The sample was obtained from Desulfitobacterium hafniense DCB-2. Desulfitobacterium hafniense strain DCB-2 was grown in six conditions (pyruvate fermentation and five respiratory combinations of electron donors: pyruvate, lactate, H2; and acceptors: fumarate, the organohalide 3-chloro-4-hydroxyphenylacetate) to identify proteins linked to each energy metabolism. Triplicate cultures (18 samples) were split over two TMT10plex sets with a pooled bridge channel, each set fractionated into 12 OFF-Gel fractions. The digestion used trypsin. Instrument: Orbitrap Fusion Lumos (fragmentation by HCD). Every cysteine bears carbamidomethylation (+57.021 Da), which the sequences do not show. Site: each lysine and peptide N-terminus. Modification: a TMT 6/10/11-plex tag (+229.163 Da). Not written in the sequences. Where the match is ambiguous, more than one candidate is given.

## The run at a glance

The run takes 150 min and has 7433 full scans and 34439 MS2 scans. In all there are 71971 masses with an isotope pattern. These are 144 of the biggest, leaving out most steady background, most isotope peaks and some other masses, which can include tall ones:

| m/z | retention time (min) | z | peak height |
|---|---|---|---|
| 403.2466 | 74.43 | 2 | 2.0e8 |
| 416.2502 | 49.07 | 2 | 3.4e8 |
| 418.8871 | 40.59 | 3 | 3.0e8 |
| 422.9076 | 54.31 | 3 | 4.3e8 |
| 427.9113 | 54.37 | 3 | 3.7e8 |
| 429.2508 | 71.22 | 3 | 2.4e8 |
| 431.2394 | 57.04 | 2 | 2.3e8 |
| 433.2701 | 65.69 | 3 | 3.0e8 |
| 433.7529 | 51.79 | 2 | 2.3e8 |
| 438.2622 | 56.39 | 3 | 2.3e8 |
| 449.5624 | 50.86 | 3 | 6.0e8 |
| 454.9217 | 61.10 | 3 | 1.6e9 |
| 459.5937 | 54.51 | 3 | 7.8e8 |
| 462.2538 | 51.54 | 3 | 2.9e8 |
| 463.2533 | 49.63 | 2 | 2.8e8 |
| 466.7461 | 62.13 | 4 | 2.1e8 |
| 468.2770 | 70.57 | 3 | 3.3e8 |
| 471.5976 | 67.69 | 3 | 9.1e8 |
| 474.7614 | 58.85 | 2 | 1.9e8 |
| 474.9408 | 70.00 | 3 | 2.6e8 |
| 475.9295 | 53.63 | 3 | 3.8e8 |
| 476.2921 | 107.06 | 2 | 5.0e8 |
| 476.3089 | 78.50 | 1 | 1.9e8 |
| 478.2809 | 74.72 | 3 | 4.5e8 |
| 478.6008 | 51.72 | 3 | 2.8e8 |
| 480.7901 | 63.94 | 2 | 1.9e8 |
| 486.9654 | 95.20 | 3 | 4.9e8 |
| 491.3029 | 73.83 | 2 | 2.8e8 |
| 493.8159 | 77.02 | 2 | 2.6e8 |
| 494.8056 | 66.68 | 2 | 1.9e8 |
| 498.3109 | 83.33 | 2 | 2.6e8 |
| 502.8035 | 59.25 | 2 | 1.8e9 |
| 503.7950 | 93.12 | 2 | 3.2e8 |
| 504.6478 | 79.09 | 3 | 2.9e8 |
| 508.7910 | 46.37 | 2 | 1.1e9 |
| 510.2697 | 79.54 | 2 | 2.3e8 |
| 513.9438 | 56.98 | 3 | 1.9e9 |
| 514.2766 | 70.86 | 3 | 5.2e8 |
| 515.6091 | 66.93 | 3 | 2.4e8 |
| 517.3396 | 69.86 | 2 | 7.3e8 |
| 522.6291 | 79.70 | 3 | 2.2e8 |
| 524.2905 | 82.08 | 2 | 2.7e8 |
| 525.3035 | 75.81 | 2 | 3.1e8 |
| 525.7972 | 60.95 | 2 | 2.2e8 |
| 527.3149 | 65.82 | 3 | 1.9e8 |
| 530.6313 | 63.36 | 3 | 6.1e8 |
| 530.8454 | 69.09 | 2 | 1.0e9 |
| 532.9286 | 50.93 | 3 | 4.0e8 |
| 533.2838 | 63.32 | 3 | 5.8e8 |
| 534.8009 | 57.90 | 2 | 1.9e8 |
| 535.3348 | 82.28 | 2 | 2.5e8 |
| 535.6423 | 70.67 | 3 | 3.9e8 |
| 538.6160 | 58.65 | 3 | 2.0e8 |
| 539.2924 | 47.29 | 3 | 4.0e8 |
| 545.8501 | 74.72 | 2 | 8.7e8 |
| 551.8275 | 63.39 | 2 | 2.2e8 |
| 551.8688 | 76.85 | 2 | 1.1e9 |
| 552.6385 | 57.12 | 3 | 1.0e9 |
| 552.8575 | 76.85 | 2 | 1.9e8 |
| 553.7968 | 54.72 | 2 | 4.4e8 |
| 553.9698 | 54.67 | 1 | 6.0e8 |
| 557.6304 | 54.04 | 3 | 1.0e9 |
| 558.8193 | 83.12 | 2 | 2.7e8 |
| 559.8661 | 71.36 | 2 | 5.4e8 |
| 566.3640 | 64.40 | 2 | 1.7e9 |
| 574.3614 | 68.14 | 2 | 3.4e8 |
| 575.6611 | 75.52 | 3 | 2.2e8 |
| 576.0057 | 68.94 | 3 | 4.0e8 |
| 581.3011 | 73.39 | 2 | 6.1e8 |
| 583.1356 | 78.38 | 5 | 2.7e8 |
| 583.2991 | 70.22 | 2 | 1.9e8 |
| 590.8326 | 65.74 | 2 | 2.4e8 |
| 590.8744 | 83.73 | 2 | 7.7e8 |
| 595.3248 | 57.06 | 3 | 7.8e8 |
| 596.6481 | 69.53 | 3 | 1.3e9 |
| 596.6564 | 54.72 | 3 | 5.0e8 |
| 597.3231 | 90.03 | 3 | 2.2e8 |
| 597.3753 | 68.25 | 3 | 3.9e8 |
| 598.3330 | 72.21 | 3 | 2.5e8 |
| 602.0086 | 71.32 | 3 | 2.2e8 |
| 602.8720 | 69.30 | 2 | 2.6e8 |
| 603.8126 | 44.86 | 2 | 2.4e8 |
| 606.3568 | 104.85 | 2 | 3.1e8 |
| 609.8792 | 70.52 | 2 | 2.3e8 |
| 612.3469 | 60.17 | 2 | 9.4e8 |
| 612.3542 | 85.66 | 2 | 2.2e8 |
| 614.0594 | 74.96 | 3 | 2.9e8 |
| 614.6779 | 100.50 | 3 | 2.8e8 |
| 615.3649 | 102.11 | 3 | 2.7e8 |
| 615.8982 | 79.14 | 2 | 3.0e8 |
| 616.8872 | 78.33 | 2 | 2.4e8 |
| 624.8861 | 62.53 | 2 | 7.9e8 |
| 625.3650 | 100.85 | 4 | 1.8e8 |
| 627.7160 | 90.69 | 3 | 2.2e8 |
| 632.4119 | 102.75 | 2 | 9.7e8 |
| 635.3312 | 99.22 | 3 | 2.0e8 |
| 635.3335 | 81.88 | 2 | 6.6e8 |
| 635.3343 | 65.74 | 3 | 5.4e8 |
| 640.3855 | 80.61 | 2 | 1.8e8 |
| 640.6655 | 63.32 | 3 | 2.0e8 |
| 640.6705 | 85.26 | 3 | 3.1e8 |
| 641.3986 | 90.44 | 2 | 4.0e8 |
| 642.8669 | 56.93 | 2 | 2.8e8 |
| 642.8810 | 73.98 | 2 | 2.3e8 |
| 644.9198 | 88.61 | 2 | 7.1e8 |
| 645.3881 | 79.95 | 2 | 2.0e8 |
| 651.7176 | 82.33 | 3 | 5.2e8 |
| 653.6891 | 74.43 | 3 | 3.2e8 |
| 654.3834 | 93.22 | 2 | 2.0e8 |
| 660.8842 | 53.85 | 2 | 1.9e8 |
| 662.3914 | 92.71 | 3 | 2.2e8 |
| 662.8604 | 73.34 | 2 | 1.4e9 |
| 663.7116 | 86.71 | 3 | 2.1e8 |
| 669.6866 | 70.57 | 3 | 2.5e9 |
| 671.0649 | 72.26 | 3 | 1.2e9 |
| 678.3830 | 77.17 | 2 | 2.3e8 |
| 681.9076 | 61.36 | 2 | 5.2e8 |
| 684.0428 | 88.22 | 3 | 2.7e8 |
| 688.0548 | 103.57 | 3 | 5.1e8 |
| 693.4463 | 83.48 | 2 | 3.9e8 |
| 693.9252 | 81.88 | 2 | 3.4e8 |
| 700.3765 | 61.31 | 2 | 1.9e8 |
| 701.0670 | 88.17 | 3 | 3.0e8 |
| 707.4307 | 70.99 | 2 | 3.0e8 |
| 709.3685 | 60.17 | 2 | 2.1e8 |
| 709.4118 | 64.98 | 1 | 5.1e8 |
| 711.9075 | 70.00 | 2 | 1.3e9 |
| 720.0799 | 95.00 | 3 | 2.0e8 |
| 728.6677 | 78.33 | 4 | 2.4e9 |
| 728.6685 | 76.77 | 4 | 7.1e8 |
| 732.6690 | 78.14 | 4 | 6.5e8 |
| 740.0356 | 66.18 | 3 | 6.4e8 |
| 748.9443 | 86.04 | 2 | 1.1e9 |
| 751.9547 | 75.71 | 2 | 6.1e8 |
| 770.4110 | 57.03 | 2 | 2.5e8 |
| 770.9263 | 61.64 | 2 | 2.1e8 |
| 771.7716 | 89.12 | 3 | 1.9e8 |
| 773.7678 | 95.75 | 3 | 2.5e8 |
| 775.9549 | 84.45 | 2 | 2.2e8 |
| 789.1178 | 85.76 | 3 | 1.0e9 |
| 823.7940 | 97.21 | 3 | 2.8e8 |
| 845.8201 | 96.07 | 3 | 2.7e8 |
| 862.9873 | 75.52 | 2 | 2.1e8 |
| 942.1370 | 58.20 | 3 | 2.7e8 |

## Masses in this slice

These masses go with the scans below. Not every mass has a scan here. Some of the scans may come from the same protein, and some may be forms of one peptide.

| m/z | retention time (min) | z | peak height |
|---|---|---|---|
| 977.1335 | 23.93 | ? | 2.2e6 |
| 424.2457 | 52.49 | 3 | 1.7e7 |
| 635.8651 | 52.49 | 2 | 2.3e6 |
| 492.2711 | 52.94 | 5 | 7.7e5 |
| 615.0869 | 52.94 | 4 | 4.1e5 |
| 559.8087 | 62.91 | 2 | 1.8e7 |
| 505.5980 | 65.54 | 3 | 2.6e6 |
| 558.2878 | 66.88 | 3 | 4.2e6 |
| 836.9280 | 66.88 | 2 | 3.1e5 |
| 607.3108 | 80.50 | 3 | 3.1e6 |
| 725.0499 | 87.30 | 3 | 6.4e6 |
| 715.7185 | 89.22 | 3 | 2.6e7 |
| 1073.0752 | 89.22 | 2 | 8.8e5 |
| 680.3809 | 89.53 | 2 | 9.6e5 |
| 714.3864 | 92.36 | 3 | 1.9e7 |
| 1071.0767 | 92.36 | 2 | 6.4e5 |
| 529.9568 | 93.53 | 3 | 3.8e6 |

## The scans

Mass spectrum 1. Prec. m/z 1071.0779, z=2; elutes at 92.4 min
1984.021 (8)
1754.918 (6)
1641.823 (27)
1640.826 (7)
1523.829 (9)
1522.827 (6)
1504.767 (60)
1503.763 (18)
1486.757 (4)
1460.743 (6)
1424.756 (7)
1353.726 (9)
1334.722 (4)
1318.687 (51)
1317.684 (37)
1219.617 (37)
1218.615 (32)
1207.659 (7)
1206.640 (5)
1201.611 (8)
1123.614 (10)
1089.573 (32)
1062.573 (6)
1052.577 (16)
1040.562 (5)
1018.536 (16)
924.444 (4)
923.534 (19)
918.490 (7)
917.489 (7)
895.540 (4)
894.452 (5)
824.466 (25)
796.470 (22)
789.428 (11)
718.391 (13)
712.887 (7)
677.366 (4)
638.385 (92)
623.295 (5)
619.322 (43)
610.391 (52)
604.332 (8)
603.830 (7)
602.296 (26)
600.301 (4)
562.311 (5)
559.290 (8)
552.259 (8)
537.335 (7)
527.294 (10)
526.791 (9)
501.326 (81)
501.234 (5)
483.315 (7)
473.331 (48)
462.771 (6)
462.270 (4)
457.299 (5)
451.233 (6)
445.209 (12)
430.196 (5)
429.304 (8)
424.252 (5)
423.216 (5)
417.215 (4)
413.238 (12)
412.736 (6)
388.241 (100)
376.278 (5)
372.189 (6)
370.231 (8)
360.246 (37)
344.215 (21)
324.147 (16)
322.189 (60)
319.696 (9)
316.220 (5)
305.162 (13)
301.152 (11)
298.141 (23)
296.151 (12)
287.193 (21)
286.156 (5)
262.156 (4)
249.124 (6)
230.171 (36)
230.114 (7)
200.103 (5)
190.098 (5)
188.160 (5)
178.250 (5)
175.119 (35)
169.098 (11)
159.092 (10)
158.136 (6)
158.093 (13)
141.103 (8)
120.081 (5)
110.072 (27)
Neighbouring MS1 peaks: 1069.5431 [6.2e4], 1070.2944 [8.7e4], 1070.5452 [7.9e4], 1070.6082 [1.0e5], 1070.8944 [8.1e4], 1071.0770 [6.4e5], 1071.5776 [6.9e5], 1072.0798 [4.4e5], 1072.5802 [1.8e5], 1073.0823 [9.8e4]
Hits: {"GTIHWVEATQAVPAEFR": "firm"}
Protein: Glutamine--tRNA ligase (glnS, B8G0E0)
Peak identities:
175.119	y1
322.189	y2
451.233	y3
619.322	y5
718.391	y6
789.428	y7
917.489	y8
1018.536	y9
1089.573	y10
1218.615	y11
1317.684	y12
1503.763	y13
1640.826	y14
287.193	b1
388.241	b2
501.326	b3
638.385	b4
824.466	b5
923.534	b6
1052.577	b7
1123.614	b8
562.311	b8^2+
1522.827	b12
158.093	y1-NH3
305.162	y2-NH3
602.296	y5-NH3
370.231	b2-H2O
483.315	b3-H2O
603.830	b9-H2O^2+
1334.722	b10-H2O
360.246	a2
473.331	a3
610.391	a4
796.470	a5
895.540	a6
141.103	PA-CO internal
169.098	PA internal
200.103	QA internal
230.114	TQ internal
286.156	WV internal
296.151	HW-CO internal
298.141	PAE internal
301.152	ATQ internal
324.147	HW internal
372.189	ATQA internal
423.216	HWV internal
430.196	EATQ internal
445.209	PAEF internal
552.259	HWVE internal
110.072	imm H
120.081	imm F
159.092	imm W
230.171	whole tag
604.332	b9-H2O^2+ M+1
918.490	y8 M+1
1219.617	y11 M+1
1318.687	y12 M+1
1523.829	b12 M+1

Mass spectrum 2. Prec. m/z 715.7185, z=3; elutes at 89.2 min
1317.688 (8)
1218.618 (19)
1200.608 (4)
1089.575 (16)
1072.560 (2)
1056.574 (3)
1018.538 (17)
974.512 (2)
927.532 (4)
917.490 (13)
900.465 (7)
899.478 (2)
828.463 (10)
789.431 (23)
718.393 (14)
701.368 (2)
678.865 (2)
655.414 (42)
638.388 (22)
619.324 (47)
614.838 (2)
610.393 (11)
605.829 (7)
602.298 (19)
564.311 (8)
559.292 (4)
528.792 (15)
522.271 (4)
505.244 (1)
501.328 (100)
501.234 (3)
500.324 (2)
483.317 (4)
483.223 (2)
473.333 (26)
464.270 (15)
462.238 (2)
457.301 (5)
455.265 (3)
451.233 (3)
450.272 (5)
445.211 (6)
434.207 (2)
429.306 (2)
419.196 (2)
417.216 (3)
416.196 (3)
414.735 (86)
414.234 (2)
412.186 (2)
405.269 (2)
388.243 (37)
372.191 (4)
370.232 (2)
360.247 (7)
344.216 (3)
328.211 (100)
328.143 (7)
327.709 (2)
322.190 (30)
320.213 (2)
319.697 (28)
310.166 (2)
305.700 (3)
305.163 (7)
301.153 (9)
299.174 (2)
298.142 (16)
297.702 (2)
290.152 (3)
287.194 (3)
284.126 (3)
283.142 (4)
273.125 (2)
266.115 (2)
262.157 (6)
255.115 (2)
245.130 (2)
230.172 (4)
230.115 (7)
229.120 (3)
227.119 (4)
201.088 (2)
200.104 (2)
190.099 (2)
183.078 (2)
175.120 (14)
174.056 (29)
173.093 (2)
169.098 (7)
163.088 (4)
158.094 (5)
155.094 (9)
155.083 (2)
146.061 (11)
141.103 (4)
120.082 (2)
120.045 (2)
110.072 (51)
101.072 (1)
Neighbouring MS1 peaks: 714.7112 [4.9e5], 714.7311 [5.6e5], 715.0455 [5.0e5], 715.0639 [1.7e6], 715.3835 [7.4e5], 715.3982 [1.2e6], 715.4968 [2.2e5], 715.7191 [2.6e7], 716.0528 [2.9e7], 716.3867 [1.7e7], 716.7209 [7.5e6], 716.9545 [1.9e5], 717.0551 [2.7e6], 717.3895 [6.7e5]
Relative to scan 1, this peptide measures about 3.99 Da heavier. Recurring here: scan 1's y5, y6, y7, y8, y9, y10, y11 and y12. Moved by the same mass, divided by the ion's charge: scan 1's b5 to 828.463, b6 to 927.532, b7 to 1056.574, b8^2+ to 564.311.
Hits: {"GTIHW[Trp->Kynurenin]VEATQAVPAEFR": "good"}
Protein: Glutamine--tRNA ligase (glnS, B8G0E0)
Peak identities:
175.120	y1
322.190	y2
451.233	y3
522.271	y4
619.324	y5
310.166	y5^2+
718.393	y6
789.431	y7
917.490	y8
1018.538	y9
1089.575	y10
1218.618	y11
1317.688	y12
287.194	b1
388.243	b2
501.328	b3
638.388	b4
319.697	b4^2+
828.463	b5
414.735	b5^2+
927.532	b6
464.270	b6^2+
1056.574	b7
528.792	b7^2+
564.311	b8^2+
614.838	b9^2+
678.865	b10^2+
158.094	y1-NH3
305.163	y2-NH3
434.207	y3-NH3
505.244	y4-NH3
602.298	y5-NH3
701.368	y6-NH3
899.478	y8-H2O
900.465	y8-NH3
1200.608	y11-H2O
370.232	b2-H2O
483.317	b3-H2O
455.265	b6-H2O^2+
605.829	b9-H2O^2+
360.247	a2
473.333	a3
610.393	a4
141.103	PA-CO internal
155.083	AT-H2O internal
169.098	PA internal
173.093	AT internal
183.078	EA-H2O internal
200.104	QA internal
201.088	EA internal
229.120	VE internal
230.115	TQ internal
262.157	W[Trp->Kynurenin]V-CO internal
283.142	ATQ-H2O internal
290.152	W[Trp->Kynurenin]V internal
298.142	PAE internal
299.174	QAV internal
301.153	ATQ internal
328.143	HW[Trp->Kynurenin] internal
372.191	ATQA internal
419.196	W[Trp->Kynurenin]VE internal
445.211	PAEF internal
101.072	imm Q
110.072	imm H
120.082	imm F
230.172	whole tag

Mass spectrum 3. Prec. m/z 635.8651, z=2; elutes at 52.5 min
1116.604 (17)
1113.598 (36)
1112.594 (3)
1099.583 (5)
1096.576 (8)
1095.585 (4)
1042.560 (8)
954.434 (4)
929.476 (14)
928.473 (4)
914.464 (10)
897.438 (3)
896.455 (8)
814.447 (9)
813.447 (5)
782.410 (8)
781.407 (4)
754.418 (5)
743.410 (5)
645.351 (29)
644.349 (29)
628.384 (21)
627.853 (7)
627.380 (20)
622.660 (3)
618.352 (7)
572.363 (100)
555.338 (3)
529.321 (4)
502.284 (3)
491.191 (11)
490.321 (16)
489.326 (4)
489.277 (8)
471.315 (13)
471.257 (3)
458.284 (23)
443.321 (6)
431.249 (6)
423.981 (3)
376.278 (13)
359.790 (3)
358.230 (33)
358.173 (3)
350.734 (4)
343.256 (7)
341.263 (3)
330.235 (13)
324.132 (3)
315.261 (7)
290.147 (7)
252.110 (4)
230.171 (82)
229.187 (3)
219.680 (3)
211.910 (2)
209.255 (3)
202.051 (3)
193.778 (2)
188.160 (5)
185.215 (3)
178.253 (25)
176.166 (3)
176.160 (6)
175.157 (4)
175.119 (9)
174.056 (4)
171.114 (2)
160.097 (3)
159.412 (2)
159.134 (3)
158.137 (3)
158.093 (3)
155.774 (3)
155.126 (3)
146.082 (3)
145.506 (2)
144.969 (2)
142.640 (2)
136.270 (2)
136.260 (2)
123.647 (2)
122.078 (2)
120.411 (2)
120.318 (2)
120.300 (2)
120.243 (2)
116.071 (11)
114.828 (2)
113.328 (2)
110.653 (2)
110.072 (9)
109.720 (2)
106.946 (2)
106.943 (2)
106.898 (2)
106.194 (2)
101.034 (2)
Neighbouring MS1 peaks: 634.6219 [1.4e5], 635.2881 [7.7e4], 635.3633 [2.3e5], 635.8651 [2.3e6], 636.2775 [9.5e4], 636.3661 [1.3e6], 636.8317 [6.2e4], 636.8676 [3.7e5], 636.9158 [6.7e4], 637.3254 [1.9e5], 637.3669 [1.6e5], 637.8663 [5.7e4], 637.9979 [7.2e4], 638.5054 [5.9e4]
Hits: {"LDADHNK": "firm"}
Protein: Glutamine--tRNA ligase (glnS, B8G0E0)
Peak identities:
376.278	y1
490.321	y2
627.380	y3
813.447	y5
928.473	y6
343.256	b1
458.284	b2
529.321	b3
644.349	b4
781.407	b5
315.261	a1
110.072	imm H
230.171	whole tag

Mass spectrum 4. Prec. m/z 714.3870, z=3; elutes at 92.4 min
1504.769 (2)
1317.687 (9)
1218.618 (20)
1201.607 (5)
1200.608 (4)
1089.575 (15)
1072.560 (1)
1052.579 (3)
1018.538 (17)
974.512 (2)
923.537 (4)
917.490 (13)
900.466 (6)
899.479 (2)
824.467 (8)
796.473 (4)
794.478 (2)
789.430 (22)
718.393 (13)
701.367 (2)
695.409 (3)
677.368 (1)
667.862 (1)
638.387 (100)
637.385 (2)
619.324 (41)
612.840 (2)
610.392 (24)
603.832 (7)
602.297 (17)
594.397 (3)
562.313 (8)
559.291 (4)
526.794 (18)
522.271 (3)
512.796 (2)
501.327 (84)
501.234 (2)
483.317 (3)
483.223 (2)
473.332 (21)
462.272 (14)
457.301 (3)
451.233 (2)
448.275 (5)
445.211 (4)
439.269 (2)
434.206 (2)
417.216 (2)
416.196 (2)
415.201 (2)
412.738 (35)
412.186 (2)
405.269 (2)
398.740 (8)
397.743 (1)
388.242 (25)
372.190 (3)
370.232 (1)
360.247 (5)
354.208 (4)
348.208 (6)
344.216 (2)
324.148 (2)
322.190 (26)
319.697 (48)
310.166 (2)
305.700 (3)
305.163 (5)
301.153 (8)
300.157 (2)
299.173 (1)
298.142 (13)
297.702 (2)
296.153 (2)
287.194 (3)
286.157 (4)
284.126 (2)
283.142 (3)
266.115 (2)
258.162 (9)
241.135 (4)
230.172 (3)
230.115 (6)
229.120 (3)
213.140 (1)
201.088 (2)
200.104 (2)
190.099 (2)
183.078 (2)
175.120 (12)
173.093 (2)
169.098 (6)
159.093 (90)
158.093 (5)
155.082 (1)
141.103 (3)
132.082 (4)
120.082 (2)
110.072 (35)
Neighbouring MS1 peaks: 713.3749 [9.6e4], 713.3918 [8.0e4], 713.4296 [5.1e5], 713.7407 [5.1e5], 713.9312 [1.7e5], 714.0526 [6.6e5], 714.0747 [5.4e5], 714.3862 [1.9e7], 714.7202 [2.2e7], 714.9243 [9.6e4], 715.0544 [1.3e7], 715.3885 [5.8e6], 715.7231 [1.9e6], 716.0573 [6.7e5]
The same neutral mass as scan 1, in a different charge state and at about the same time. Shared peaks include scan 1's y5, y6, y7, y8, y9, y10, y11 and y12.
Hits: {"GTIHWVEATQAVPAEFR": "firm"}
Protein: Glutamine--tRNA ligase (glnS, B8G0E0)
Peak identities:
175.120	y1
322.190	y2
451.233	y3
522.271	y4
619.324	y5
310.166	y5^2+
718.393	y6
789.430	y7
917.490	y8
1018.538	y9
1089.575	y10
1218.618	y11
1317.687	y12
287.194	b1
388.242	b2
501.327	b3
638.387	b4
319.697	b4^2+
824.467	b5
412.738	b5^2+
923.537	b6
462.272	b6^2+
1052.579	b7
526.794	b7^2+
562.313	b8^2+
612.840	b9^2+
158.093	y1-NH3
305.163	y2-NH3
434.206	y3-NH3
602.297	y5-NH3
701.367	y6-NH3
899.479	y8-H2O
900.466	y8-NH3
1200.608	y11-H2O
370.232	b2-H2O
483.317	b3-H2O
603.832	b9-H2O^2+
667.862	b10-H2O^2+
360.247	a2
473.332	a3
610.392	a4
796.473	a5
141.103	PA-CO internal
155.082	AT-H2O internal
169.098	PA internal
173.093	AT internal
183.078	EA-H2O internal
200.104	QA internal
201.088	EA internal
229.120	VE internal
230.115	TQ internal
258.162	WV-CO internal
283.142	ATQ-H2O internal
286.157	WV internal
296.153	HW-CO internal
298.142	PAE internal
299.173	QAV internal
300.157	VEA internal
301.153	ATQ internal
324.148	HW internal
372.190	ATQA internal
415.201	WVE internal
445.211	PAEF internal
110.072	imm H
120.082	imm F
159.093	imm W
230.172	whole tag
1201.607	y11-H2O M+1

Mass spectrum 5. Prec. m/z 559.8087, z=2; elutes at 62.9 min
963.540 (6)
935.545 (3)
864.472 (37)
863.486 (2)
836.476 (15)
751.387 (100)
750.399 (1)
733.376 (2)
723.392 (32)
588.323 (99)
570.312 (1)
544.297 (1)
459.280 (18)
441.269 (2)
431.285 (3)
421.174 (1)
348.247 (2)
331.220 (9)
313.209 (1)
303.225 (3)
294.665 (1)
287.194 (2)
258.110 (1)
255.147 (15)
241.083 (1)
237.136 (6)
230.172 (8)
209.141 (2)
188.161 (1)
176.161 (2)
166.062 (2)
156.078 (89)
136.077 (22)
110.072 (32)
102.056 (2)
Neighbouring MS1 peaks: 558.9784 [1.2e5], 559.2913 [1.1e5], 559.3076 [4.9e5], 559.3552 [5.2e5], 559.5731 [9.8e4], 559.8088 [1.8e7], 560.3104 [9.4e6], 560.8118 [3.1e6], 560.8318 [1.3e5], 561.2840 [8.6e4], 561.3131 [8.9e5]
Hits: {"TQEYIVH": "firm"}
Protein: Rhodanese domain protein (Dhaf_1508, B8FP35)
Peak identities:
156.078	y1
255.147	y2
331.220	b1
459.280	b2
588.323	b3
751.387	b4
864.472	b5
963.540	b6
237.136	y2-H2O
441.269	b2-H2O
570.312	b3-H2O
733.376	b4-H2O
303.225	a1
431.285	a2
723.392	a4
836.476	a5
935.545	a6
258.110	QE internal
421.174	QEY internal
102.056	imm E
110.072	imm H
136.077	imm Y
230.172	whole tag

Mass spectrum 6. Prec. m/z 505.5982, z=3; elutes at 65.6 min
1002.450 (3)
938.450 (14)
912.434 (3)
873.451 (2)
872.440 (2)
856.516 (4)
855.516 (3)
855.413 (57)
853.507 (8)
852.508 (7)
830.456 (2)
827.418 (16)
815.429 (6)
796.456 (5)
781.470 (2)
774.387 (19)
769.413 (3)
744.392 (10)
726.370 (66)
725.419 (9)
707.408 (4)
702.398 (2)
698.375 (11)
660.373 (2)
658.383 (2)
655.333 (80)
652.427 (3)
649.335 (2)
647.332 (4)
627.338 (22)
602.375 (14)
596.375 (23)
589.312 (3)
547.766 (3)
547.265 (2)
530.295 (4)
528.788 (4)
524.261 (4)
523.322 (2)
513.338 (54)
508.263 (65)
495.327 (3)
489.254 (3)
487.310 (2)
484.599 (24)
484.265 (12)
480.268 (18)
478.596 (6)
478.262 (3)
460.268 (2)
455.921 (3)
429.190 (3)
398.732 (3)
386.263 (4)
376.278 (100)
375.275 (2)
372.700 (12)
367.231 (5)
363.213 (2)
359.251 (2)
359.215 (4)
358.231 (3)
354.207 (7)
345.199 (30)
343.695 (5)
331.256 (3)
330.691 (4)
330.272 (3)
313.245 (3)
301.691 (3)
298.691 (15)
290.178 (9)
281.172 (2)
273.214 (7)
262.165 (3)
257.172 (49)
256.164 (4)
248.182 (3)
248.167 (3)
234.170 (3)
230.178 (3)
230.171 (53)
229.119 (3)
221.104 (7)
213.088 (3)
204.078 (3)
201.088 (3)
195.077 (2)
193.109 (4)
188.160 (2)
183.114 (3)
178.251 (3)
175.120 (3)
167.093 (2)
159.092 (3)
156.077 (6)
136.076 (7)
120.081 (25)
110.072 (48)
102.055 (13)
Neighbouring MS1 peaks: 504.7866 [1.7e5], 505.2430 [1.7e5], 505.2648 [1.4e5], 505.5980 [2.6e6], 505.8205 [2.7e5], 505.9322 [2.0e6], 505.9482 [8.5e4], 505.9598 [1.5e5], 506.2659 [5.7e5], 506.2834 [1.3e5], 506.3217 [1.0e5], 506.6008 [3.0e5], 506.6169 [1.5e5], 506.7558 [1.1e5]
Hits: {"DYFAEM[Oxidation]HK": "firm"}
Protein: Glutamine--tRNA ligase (glnS, B8G0E0)
Peak identities:
376.278	y1
513.338	y2
257.172	y2^2+
660.373	y3
330.691	y3^2+
345.199	b1
508.263	b2
655.333	b3
726.370	b4
855.413	b5
1002.450	b6
359.251	y1-NH3
495.327	y2-H2O
596.375	y3-CH4SO
298.691	y3-CH4SO^2+
725.419	y4-CH4SO
796.456	y5-CH4SO
938.450	b6-CH4SO
480.268	a2
627.338	a3
698.375	a4
827.418	a5
484.265	p-CH4SO^3+
201.088	AE internal
102.055	imm E
110.072	imm H
120.081	imm F
136.076	imm Y
230.171	whole tag

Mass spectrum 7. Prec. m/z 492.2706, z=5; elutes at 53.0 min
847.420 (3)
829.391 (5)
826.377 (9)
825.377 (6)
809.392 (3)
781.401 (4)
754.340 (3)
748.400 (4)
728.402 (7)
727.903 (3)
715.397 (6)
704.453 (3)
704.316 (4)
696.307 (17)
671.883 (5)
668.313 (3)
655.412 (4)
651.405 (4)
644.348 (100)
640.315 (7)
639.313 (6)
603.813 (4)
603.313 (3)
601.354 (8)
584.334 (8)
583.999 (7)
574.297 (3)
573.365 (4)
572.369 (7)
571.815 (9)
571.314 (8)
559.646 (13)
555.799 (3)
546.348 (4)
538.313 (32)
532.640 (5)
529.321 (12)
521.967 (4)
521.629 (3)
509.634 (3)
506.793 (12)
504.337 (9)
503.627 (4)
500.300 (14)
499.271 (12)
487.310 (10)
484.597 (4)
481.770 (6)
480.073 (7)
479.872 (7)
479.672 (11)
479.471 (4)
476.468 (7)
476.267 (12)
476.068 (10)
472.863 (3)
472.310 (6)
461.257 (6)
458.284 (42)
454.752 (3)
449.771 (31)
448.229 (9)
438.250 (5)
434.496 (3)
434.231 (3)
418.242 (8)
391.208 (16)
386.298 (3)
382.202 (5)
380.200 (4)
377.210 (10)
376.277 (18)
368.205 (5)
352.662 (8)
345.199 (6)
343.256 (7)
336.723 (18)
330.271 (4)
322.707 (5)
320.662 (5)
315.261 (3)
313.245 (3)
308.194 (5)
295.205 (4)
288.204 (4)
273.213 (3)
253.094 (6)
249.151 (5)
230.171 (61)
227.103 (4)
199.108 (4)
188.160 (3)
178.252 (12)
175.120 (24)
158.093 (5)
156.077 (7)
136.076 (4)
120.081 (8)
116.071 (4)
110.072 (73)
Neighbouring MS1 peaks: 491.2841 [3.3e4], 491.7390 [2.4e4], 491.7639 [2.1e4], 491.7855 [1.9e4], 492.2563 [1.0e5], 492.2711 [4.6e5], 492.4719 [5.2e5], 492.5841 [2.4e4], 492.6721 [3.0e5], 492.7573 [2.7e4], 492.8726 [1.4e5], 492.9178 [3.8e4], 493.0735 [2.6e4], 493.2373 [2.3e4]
Against scan 3, the neutral mass is about 1186.60 Da heavier. Shared peaks include that scan's b1, b2, b3, b4 and b5.
Hits: {"LDADHNKENPEM[Oxidation]GKR": "firm"}
Protein: Glutamine--tRNA ligase (glnS, B8G0E0)
Peak identities:
175.120	y1
295.205	y3^2+
481.770	y6^2+
603.313	y8^2+
521.629	y9^3+
559.646	y10^3+
343.256	b1
458.284	b2
529.321	b3
644.348	b4
781.401	b5
391.208	b5^2+
448.229	b6^2+
418.242	b7^3+
461.257	b8^3+
748.400	b9^2+
499.271	b9^3+
158.093	y1-NH3
572.369	y3-NH3
449.771	y6-CH4SO^2+
571.314	y8-CH4SO^2+
382.202	b5-H2O^2+
315.261	a1
479.471	p-CH4SO^5+
601.354	NKE internal
715.397	NKEN internal
110.072	imm H
230.171	whole tag
521.967	y9^3+ M+1
571.815	y8-CH4SO^2+ M+1
603.813	y8^2+ M+1

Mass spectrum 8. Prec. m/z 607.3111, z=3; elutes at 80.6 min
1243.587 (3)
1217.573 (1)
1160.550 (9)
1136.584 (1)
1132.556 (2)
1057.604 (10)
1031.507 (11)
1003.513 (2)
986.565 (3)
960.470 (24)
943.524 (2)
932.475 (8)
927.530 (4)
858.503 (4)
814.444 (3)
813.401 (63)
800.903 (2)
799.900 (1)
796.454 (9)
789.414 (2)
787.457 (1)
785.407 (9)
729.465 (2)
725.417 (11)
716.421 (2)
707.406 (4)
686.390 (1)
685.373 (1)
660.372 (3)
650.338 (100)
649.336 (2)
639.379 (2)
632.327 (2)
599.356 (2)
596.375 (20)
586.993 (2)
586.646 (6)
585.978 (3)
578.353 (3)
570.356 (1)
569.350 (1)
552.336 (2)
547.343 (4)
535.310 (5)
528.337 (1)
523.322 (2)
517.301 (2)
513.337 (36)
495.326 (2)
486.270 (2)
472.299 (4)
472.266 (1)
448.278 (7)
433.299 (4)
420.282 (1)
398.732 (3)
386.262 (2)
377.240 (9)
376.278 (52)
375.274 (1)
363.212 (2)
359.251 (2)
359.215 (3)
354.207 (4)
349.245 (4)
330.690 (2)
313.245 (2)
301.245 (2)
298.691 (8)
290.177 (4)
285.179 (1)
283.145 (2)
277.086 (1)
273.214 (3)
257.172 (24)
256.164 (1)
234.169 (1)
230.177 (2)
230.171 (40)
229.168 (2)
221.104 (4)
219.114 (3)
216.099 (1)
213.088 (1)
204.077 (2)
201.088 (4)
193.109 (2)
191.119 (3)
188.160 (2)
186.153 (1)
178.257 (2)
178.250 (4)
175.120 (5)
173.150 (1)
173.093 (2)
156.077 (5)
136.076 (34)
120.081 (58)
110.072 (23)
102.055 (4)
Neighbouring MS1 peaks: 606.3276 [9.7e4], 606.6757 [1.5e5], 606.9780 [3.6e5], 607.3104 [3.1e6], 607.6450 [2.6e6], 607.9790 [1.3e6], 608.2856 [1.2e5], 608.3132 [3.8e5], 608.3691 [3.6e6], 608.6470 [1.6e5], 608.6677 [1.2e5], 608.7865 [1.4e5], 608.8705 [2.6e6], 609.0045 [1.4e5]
Relative to scan 6, this peptide measures about 305.14 Da heavier. Recurring here: scan 6's y1, y2, y2^2+, y3 and y3^2+. Shifted by that mass: scan 6's b1 to 650.338 (b4 here), b2 to 813.401 (b5 here), b3 to 960.470 (b6 here), b4 to 1031.507 (b7 here), b5 to 1160.550 (b8 here).
Hits: {"FASDYFAEM[Oxidation]HK": "firm"}
Protein: Glutamine--tRNA ligase (glnS, B8G0E0)
Peak identities:
376.278	y1
513.337	y2
257.172	y2^2+
660.372	y3
330.690	y3^2+
789.414	y4
377.240	b1
448.278	b2
535.310	b3
650.338	b4
813.401	b5
960.470	b6
1031.507	b7
1160.550	b8
359.251	y1-NH3
495.326	y2-H2O
596.375	y3-CH4SO
298.691	y3-CH4SO^2+
725.417	y4-CH4SO
796.454	y5-CH4SO
943.524	y6-CH4SO
517.301	b3-H2O
632.327	b4-H2O
1243.587	b9-CH4SO
349.245	a1
420.282	a2
785.407	a5
932.475	a6
1003.513	a7
1132.556	a8
585.978	p-CH4SO^3+
173.093	AE-CO internal
191.119	FA-CO internal
201.088	AE internal
219.114	FA internal
277.086	EM[Oxidation] internal
102.055	imm E
110.072	imm H
120.081	imm F
136.076	imm Y
230.171	whole tag

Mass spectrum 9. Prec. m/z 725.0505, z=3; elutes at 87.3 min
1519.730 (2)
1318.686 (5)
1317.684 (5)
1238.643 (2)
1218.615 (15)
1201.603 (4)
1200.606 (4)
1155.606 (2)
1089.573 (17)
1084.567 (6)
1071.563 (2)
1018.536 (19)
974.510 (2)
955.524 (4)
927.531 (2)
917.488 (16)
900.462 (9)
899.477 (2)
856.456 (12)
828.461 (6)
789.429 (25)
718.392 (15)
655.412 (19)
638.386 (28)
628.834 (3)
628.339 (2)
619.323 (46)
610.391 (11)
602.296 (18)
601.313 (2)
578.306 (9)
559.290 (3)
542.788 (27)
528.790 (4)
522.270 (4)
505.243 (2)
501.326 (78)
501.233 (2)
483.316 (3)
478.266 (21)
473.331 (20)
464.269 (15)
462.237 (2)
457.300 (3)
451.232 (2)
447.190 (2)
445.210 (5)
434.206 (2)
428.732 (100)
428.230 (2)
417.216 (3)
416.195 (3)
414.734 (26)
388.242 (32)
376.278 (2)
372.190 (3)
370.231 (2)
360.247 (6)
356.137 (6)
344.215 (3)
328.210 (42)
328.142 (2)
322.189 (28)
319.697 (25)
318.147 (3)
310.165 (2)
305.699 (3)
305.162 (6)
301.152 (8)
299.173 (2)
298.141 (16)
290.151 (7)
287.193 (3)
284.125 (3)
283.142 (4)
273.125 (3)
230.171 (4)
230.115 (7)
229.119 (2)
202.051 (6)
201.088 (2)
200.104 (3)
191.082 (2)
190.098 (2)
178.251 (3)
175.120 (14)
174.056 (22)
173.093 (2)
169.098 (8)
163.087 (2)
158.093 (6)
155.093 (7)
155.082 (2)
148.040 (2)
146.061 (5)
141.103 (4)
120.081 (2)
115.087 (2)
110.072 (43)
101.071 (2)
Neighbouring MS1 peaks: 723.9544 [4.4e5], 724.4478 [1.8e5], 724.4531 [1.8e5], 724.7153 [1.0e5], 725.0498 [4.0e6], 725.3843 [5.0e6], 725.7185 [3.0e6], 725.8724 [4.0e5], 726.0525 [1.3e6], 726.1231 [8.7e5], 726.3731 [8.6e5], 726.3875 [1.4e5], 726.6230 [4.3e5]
Against scan 1, the neutral mass is about 31.99 Da heavier. The peaks in common include scan 1's y5, y6, y7, y8, y9, y10, y11 and y12. Shifted by that mass, divided by the ion's charge: that scan's b5 to 856.456, b6 to 955.524, b7 to 1084.567, b8 to 1155.606, b8^2+ to 578.306.
Hits: {"GTIHW[Dioxidation]VEATQAVPAEFR": "good"}
Protein: Glutamine--tRNA ligase (glnS, B8G0E0)
Peak identities:
175.120	y1
322.189	y2
451.232	y3
522.270	y4
619.323	y5
310.165	y5^2+
718.392	y6
789.429	y7
917.488	y8
1018.536	y9
1089.573	y10
1218.615	y11
1317.684	y12
287.193	b1
388.242	b2
501.326	b3
638.386	b4
319.697	b4^2+
856.456	b5
428.732	b5^2+
955.524	b6
478.266	b6^2+
1084.567	b7
542.788	b7^2+
1155.606	b8
578.306	b8^2+
628.834	b9^2+
158.093	y1-NH3
305.162	y2-NH3
434.206	y3-NH3
505.243	y4-NH3
601.313	y5-H2O
602.296	y5-NH3
899.477	y8-H2O
900.462	y8-NH3
1071.563	y10-H2O
1200.606	y11-H2O
370.231	b2-H2O
483.316	b3-H2O
1238.643	b9-H2O
360.247	a2
473.331	a3
610.391	a4
828.461	a5
927.531	a6
141.103	PA-CO internal
155.082	AT-H2O internal
169.098	PA internal
173.093	AT internal
200.104	QA internal
201.088	EA internal
229.119	VE internal
230.115	TQ internal
283.142	ATQ-H2O internal
290.151	W[Dioxidation]V-CO internal
298.141	PAE internal
299.173	QAV internal
301.152	ATQ internal
318.147	W[Dioxidation]V internal
328.142	HW[Dioxidation]-CO internal
356.137	HW[Dioxidation] internal
372.190	ATQA internal
445.210	PAEF internal
447.190	W[Dioxidation]VE internal
101.071	imm Q
110.072	imm H
120.081	imm F
230.171	whole tag
1201.603	y11-H2O M+1
1318.686	y12 M+1

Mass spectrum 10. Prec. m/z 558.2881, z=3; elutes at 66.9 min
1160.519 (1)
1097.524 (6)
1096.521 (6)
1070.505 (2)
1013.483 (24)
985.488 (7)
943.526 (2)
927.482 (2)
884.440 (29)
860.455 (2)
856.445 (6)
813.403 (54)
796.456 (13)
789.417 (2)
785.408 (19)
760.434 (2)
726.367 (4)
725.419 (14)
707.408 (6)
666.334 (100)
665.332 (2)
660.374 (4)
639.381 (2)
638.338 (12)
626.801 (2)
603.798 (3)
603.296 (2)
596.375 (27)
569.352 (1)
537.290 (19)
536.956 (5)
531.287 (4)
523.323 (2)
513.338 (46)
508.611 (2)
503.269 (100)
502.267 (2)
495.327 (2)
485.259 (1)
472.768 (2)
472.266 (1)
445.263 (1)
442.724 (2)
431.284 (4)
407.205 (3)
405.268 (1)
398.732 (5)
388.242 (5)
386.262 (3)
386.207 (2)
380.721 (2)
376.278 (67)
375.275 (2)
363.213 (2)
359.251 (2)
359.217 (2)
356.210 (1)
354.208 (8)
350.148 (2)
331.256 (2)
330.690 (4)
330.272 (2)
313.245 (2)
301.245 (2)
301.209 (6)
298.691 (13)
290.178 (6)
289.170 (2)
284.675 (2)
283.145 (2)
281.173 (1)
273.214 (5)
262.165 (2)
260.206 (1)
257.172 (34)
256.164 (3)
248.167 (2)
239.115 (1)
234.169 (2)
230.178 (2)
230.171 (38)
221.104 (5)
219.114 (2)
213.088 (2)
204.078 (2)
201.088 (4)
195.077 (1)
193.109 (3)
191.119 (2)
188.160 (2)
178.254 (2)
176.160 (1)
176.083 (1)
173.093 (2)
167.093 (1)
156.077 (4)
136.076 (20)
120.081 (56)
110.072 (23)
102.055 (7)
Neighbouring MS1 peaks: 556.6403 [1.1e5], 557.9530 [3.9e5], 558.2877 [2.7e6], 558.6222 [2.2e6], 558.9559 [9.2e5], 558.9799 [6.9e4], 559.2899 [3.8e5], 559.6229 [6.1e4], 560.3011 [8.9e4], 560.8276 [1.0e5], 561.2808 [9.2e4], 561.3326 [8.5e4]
Compared with scan 8, the neutral mass is about 147.07 Da lighter. Shared peaks include that scan's y1, y2, y2^2+, y3, y3^2+ and y4. Moved by the same mass: that scan's b2 to 301.209 (b1 here), b3 to 388.242 (b2 here), b4 to 503.269 (b3 here), b5 to 666.334 (b4 here), b6 to 813.403 (b5 here).
Hits: {"ASDYFAEM[Oxidation]HK": "firm"}
Protein: Glutamine--tRNA ligase (glnS, B8G0E0)
Peak identities:
376.278	y1
513.338	y2
257.172	y2^2+
660.374	y3
330.690	y3^2+
789.417	y4
860.455	y5
301.209	b1
388.242	b2
503.269	b3
666.334	b4
813.403	b5
884.440	b6
1013.483	b7
1160.519	b8
359.251	y1-NH3
495.327	y2-H2O
596.375	y3-CH4SO
298.691	y3-CH4SO^2+
725.419	y4-CH4SO
386.207	y4-H2O^2+
796.456	y5-CH4SO
943.526	y6-CH4SO
485.259	b3-H2O
1096.521	b8-CH4SO
273.214	a1
638.338	a4
785.408	a5
856.445	a6
985.488	a7
536.956	p-CH4SO^3+
173.093	AE-CO internal
191.119	FA-CO internal
201.088	AE internal
219.114	FA internal
102.055	imm E
110.072	imm H
120.081	imm F
136.076	imm Y
230.171	whole tag
1097.524	b8-CH4SO M+1

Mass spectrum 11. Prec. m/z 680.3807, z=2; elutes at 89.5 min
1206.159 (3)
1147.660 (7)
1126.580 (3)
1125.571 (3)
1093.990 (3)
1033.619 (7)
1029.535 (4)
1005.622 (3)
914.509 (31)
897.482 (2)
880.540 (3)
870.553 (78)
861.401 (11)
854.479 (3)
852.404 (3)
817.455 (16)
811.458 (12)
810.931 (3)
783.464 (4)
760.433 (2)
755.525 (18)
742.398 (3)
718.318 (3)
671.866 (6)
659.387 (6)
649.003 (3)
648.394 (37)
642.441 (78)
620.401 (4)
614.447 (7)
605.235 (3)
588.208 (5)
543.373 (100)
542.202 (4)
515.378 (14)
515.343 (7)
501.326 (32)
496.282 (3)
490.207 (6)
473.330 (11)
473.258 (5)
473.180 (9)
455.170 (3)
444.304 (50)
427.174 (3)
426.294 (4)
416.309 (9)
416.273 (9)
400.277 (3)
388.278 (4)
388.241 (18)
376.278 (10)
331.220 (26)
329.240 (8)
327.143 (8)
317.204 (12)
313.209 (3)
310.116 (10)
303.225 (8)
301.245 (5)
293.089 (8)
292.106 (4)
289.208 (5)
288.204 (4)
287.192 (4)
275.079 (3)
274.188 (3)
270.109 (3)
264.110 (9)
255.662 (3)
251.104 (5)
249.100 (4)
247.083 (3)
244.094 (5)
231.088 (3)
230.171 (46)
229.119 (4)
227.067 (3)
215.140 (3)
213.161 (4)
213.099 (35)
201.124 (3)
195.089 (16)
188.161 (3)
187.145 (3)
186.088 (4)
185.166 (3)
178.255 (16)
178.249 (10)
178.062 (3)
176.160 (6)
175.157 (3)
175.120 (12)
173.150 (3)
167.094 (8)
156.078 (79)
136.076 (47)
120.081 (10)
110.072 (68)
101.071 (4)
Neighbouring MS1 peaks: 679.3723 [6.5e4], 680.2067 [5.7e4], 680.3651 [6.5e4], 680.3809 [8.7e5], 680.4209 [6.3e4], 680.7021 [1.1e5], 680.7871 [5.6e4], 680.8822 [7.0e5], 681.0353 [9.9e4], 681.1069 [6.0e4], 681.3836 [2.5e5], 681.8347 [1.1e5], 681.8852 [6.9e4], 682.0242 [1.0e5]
Hits: {"TLVVIDYNGH": "firm"}
Protein: Rhodanese domain protein (Dhaf_1508, B8FP35)
Peak identities:
156.078	y1
213.099	y2
327.143	y3
490.207	y4
605.235	y5
718.318	y6
1029.535	y9
331.220	b1
444.304	b2
543.373	b3
642.441	b4
755.525	b5
870.553	b6
1033.619	b7
1147.660	b8
195.089	y2-H2O
310.116	y3-NH3
473.180	y4-NH3
588.208	y5-NH3
426.294	b2-H2O
303.225	a1
416.309	a2
515.378	a3
614.447	a4
1005.622	a7
671.866	p-NH3^2+
185.166	LV-CO internal
201.124	ID-CO internal
213.161	LV internal
229.119	ID internal
110.072	imm H
136.076	imm Y
230.171	whole tag

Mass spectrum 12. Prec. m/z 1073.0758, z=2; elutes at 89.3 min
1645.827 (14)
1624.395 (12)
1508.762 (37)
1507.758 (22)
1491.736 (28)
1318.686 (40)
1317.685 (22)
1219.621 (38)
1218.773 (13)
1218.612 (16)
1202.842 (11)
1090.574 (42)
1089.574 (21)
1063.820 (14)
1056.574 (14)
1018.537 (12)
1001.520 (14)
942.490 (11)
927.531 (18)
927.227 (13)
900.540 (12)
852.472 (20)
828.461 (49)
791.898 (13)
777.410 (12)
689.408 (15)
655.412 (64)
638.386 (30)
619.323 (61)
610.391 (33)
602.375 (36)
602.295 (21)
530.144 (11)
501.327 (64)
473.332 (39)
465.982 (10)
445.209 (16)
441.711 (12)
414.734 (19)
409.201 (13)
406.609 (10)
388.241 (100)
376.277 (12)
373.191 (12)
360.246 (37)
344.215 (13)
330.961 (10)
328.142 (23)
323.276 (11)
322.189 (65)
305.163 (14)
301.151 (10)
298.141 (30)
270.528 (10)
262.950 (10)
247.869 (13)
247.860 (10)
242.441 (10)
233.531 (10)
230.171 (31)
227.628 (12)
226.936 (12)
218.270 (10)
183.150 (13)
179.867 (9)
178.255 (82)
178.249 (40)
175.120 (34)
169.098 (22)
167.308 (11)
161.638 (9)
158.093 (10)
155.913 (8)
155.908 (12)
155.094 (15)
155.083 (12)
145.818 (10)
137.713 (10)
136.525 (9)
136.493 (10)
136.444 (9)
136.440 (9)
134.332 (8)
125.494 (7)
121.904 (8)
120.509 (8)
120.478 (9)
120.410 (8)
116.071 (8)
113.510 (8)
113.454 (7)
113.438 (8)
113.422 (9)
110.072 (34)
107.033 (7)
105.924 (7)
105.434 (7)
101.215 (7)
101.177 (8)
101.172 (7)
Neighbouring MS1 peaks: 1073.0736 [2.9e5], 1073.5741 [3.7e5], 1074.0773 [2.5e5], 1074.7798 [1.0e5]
The same neutral mass as scan 2, at another charge and at about the same time. The peaks in common include that scan's b7, y1, y2, y5, y9, y10, y11 and y12.
Hits: {"GTIHW[Trp->Kynurenin]VEATQAVPAEFR": "good"}
Protein: Glutamine--tRNA ligase (glnS, B8G0E0)
Peak identities:
175.120	y1
322.189	y2
619.323	y5
1018.537	y9
1089.574	y10
1218.612	y11
1317.685	y12
1507.758	y13
388.241	b2
501.327	b3
638.386	b4
828.461	b5
927.531	b6
1056.574	b7
158.093	y1-NH3
305.163	y2-NH3
602.295	y5-NH3
360.246	a2
473.332	a3
610.391	a4
298.141	PAE internal
301.151	ATQ internal
445.209	PAEF internal
110.072	imm H
230.171	whole tag
1508.762	y13 M+1

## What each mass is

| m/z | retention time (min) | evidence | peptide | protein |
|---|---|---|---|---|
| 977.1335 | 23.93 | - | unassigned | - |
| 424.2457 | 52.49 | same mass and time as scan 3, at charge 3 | LDADHNK | glnS |
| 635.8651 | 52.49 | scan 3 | LDADHNK | glnS |
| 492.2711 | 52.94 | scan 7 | LDADHNKENPEM[Oxidation]GKR | glnS |
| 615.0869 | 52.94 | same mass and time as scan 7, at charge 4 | LDADHNKENPEM[Oxidation]GKR | glnS |
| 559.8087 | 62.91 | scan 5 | TQEYIVH | Rhodanese domain protein (B8FP35) |
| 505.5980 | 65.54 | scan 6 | DYFAEM[Oxidation]HK | glnS |
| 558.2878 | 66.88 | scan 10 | ASDYFAEM[Oxidation]HK | glnS |
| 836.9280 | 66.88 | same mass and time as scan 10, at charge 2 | ASDYFAEM[Oxidation]HK | glnS |
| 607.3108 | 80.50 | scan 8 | FASDYFAEM[Oxidation]HK | glnS |
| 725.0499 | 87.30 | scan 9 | GTIHW[Dioxidation]VEATQAVPAEFR | glnS |
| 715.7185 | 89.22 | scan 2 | GTIHW[Trp->Kynurenin]VEATQAVPAEFR | glnS |
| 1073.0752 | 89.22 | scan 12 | GTIHW[Trp->Kynurenin]VEATQAVPAEFR | glnS |
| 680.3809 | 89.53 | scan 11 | TLVVIDYNGH | Rhodanese domain protein (B8FP35) |
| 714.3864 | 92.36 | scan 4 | GTIHWVEATQAVPAEFR | glnS |
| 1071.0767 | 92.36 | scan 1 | GTIHWVEATQAVPAEFR | glnS |
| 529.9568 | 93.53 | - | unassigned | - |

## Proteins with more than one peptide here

- Scans 1, 2, 3, 4, 6, 7, 8, 9, 10 and 12: 6 peptides of Glutamine--tRNA ligase (glnS, B8G0E0). These scans cover residues 97-107, 363-377 and 454-470 of its 540 residues.
- Scans 5 and 11: 2 peptides of Rhodanese domain protein (Dhaf_1508, B8FP35). These scans cover residues 121-130 and 201-207 of its 352 residues.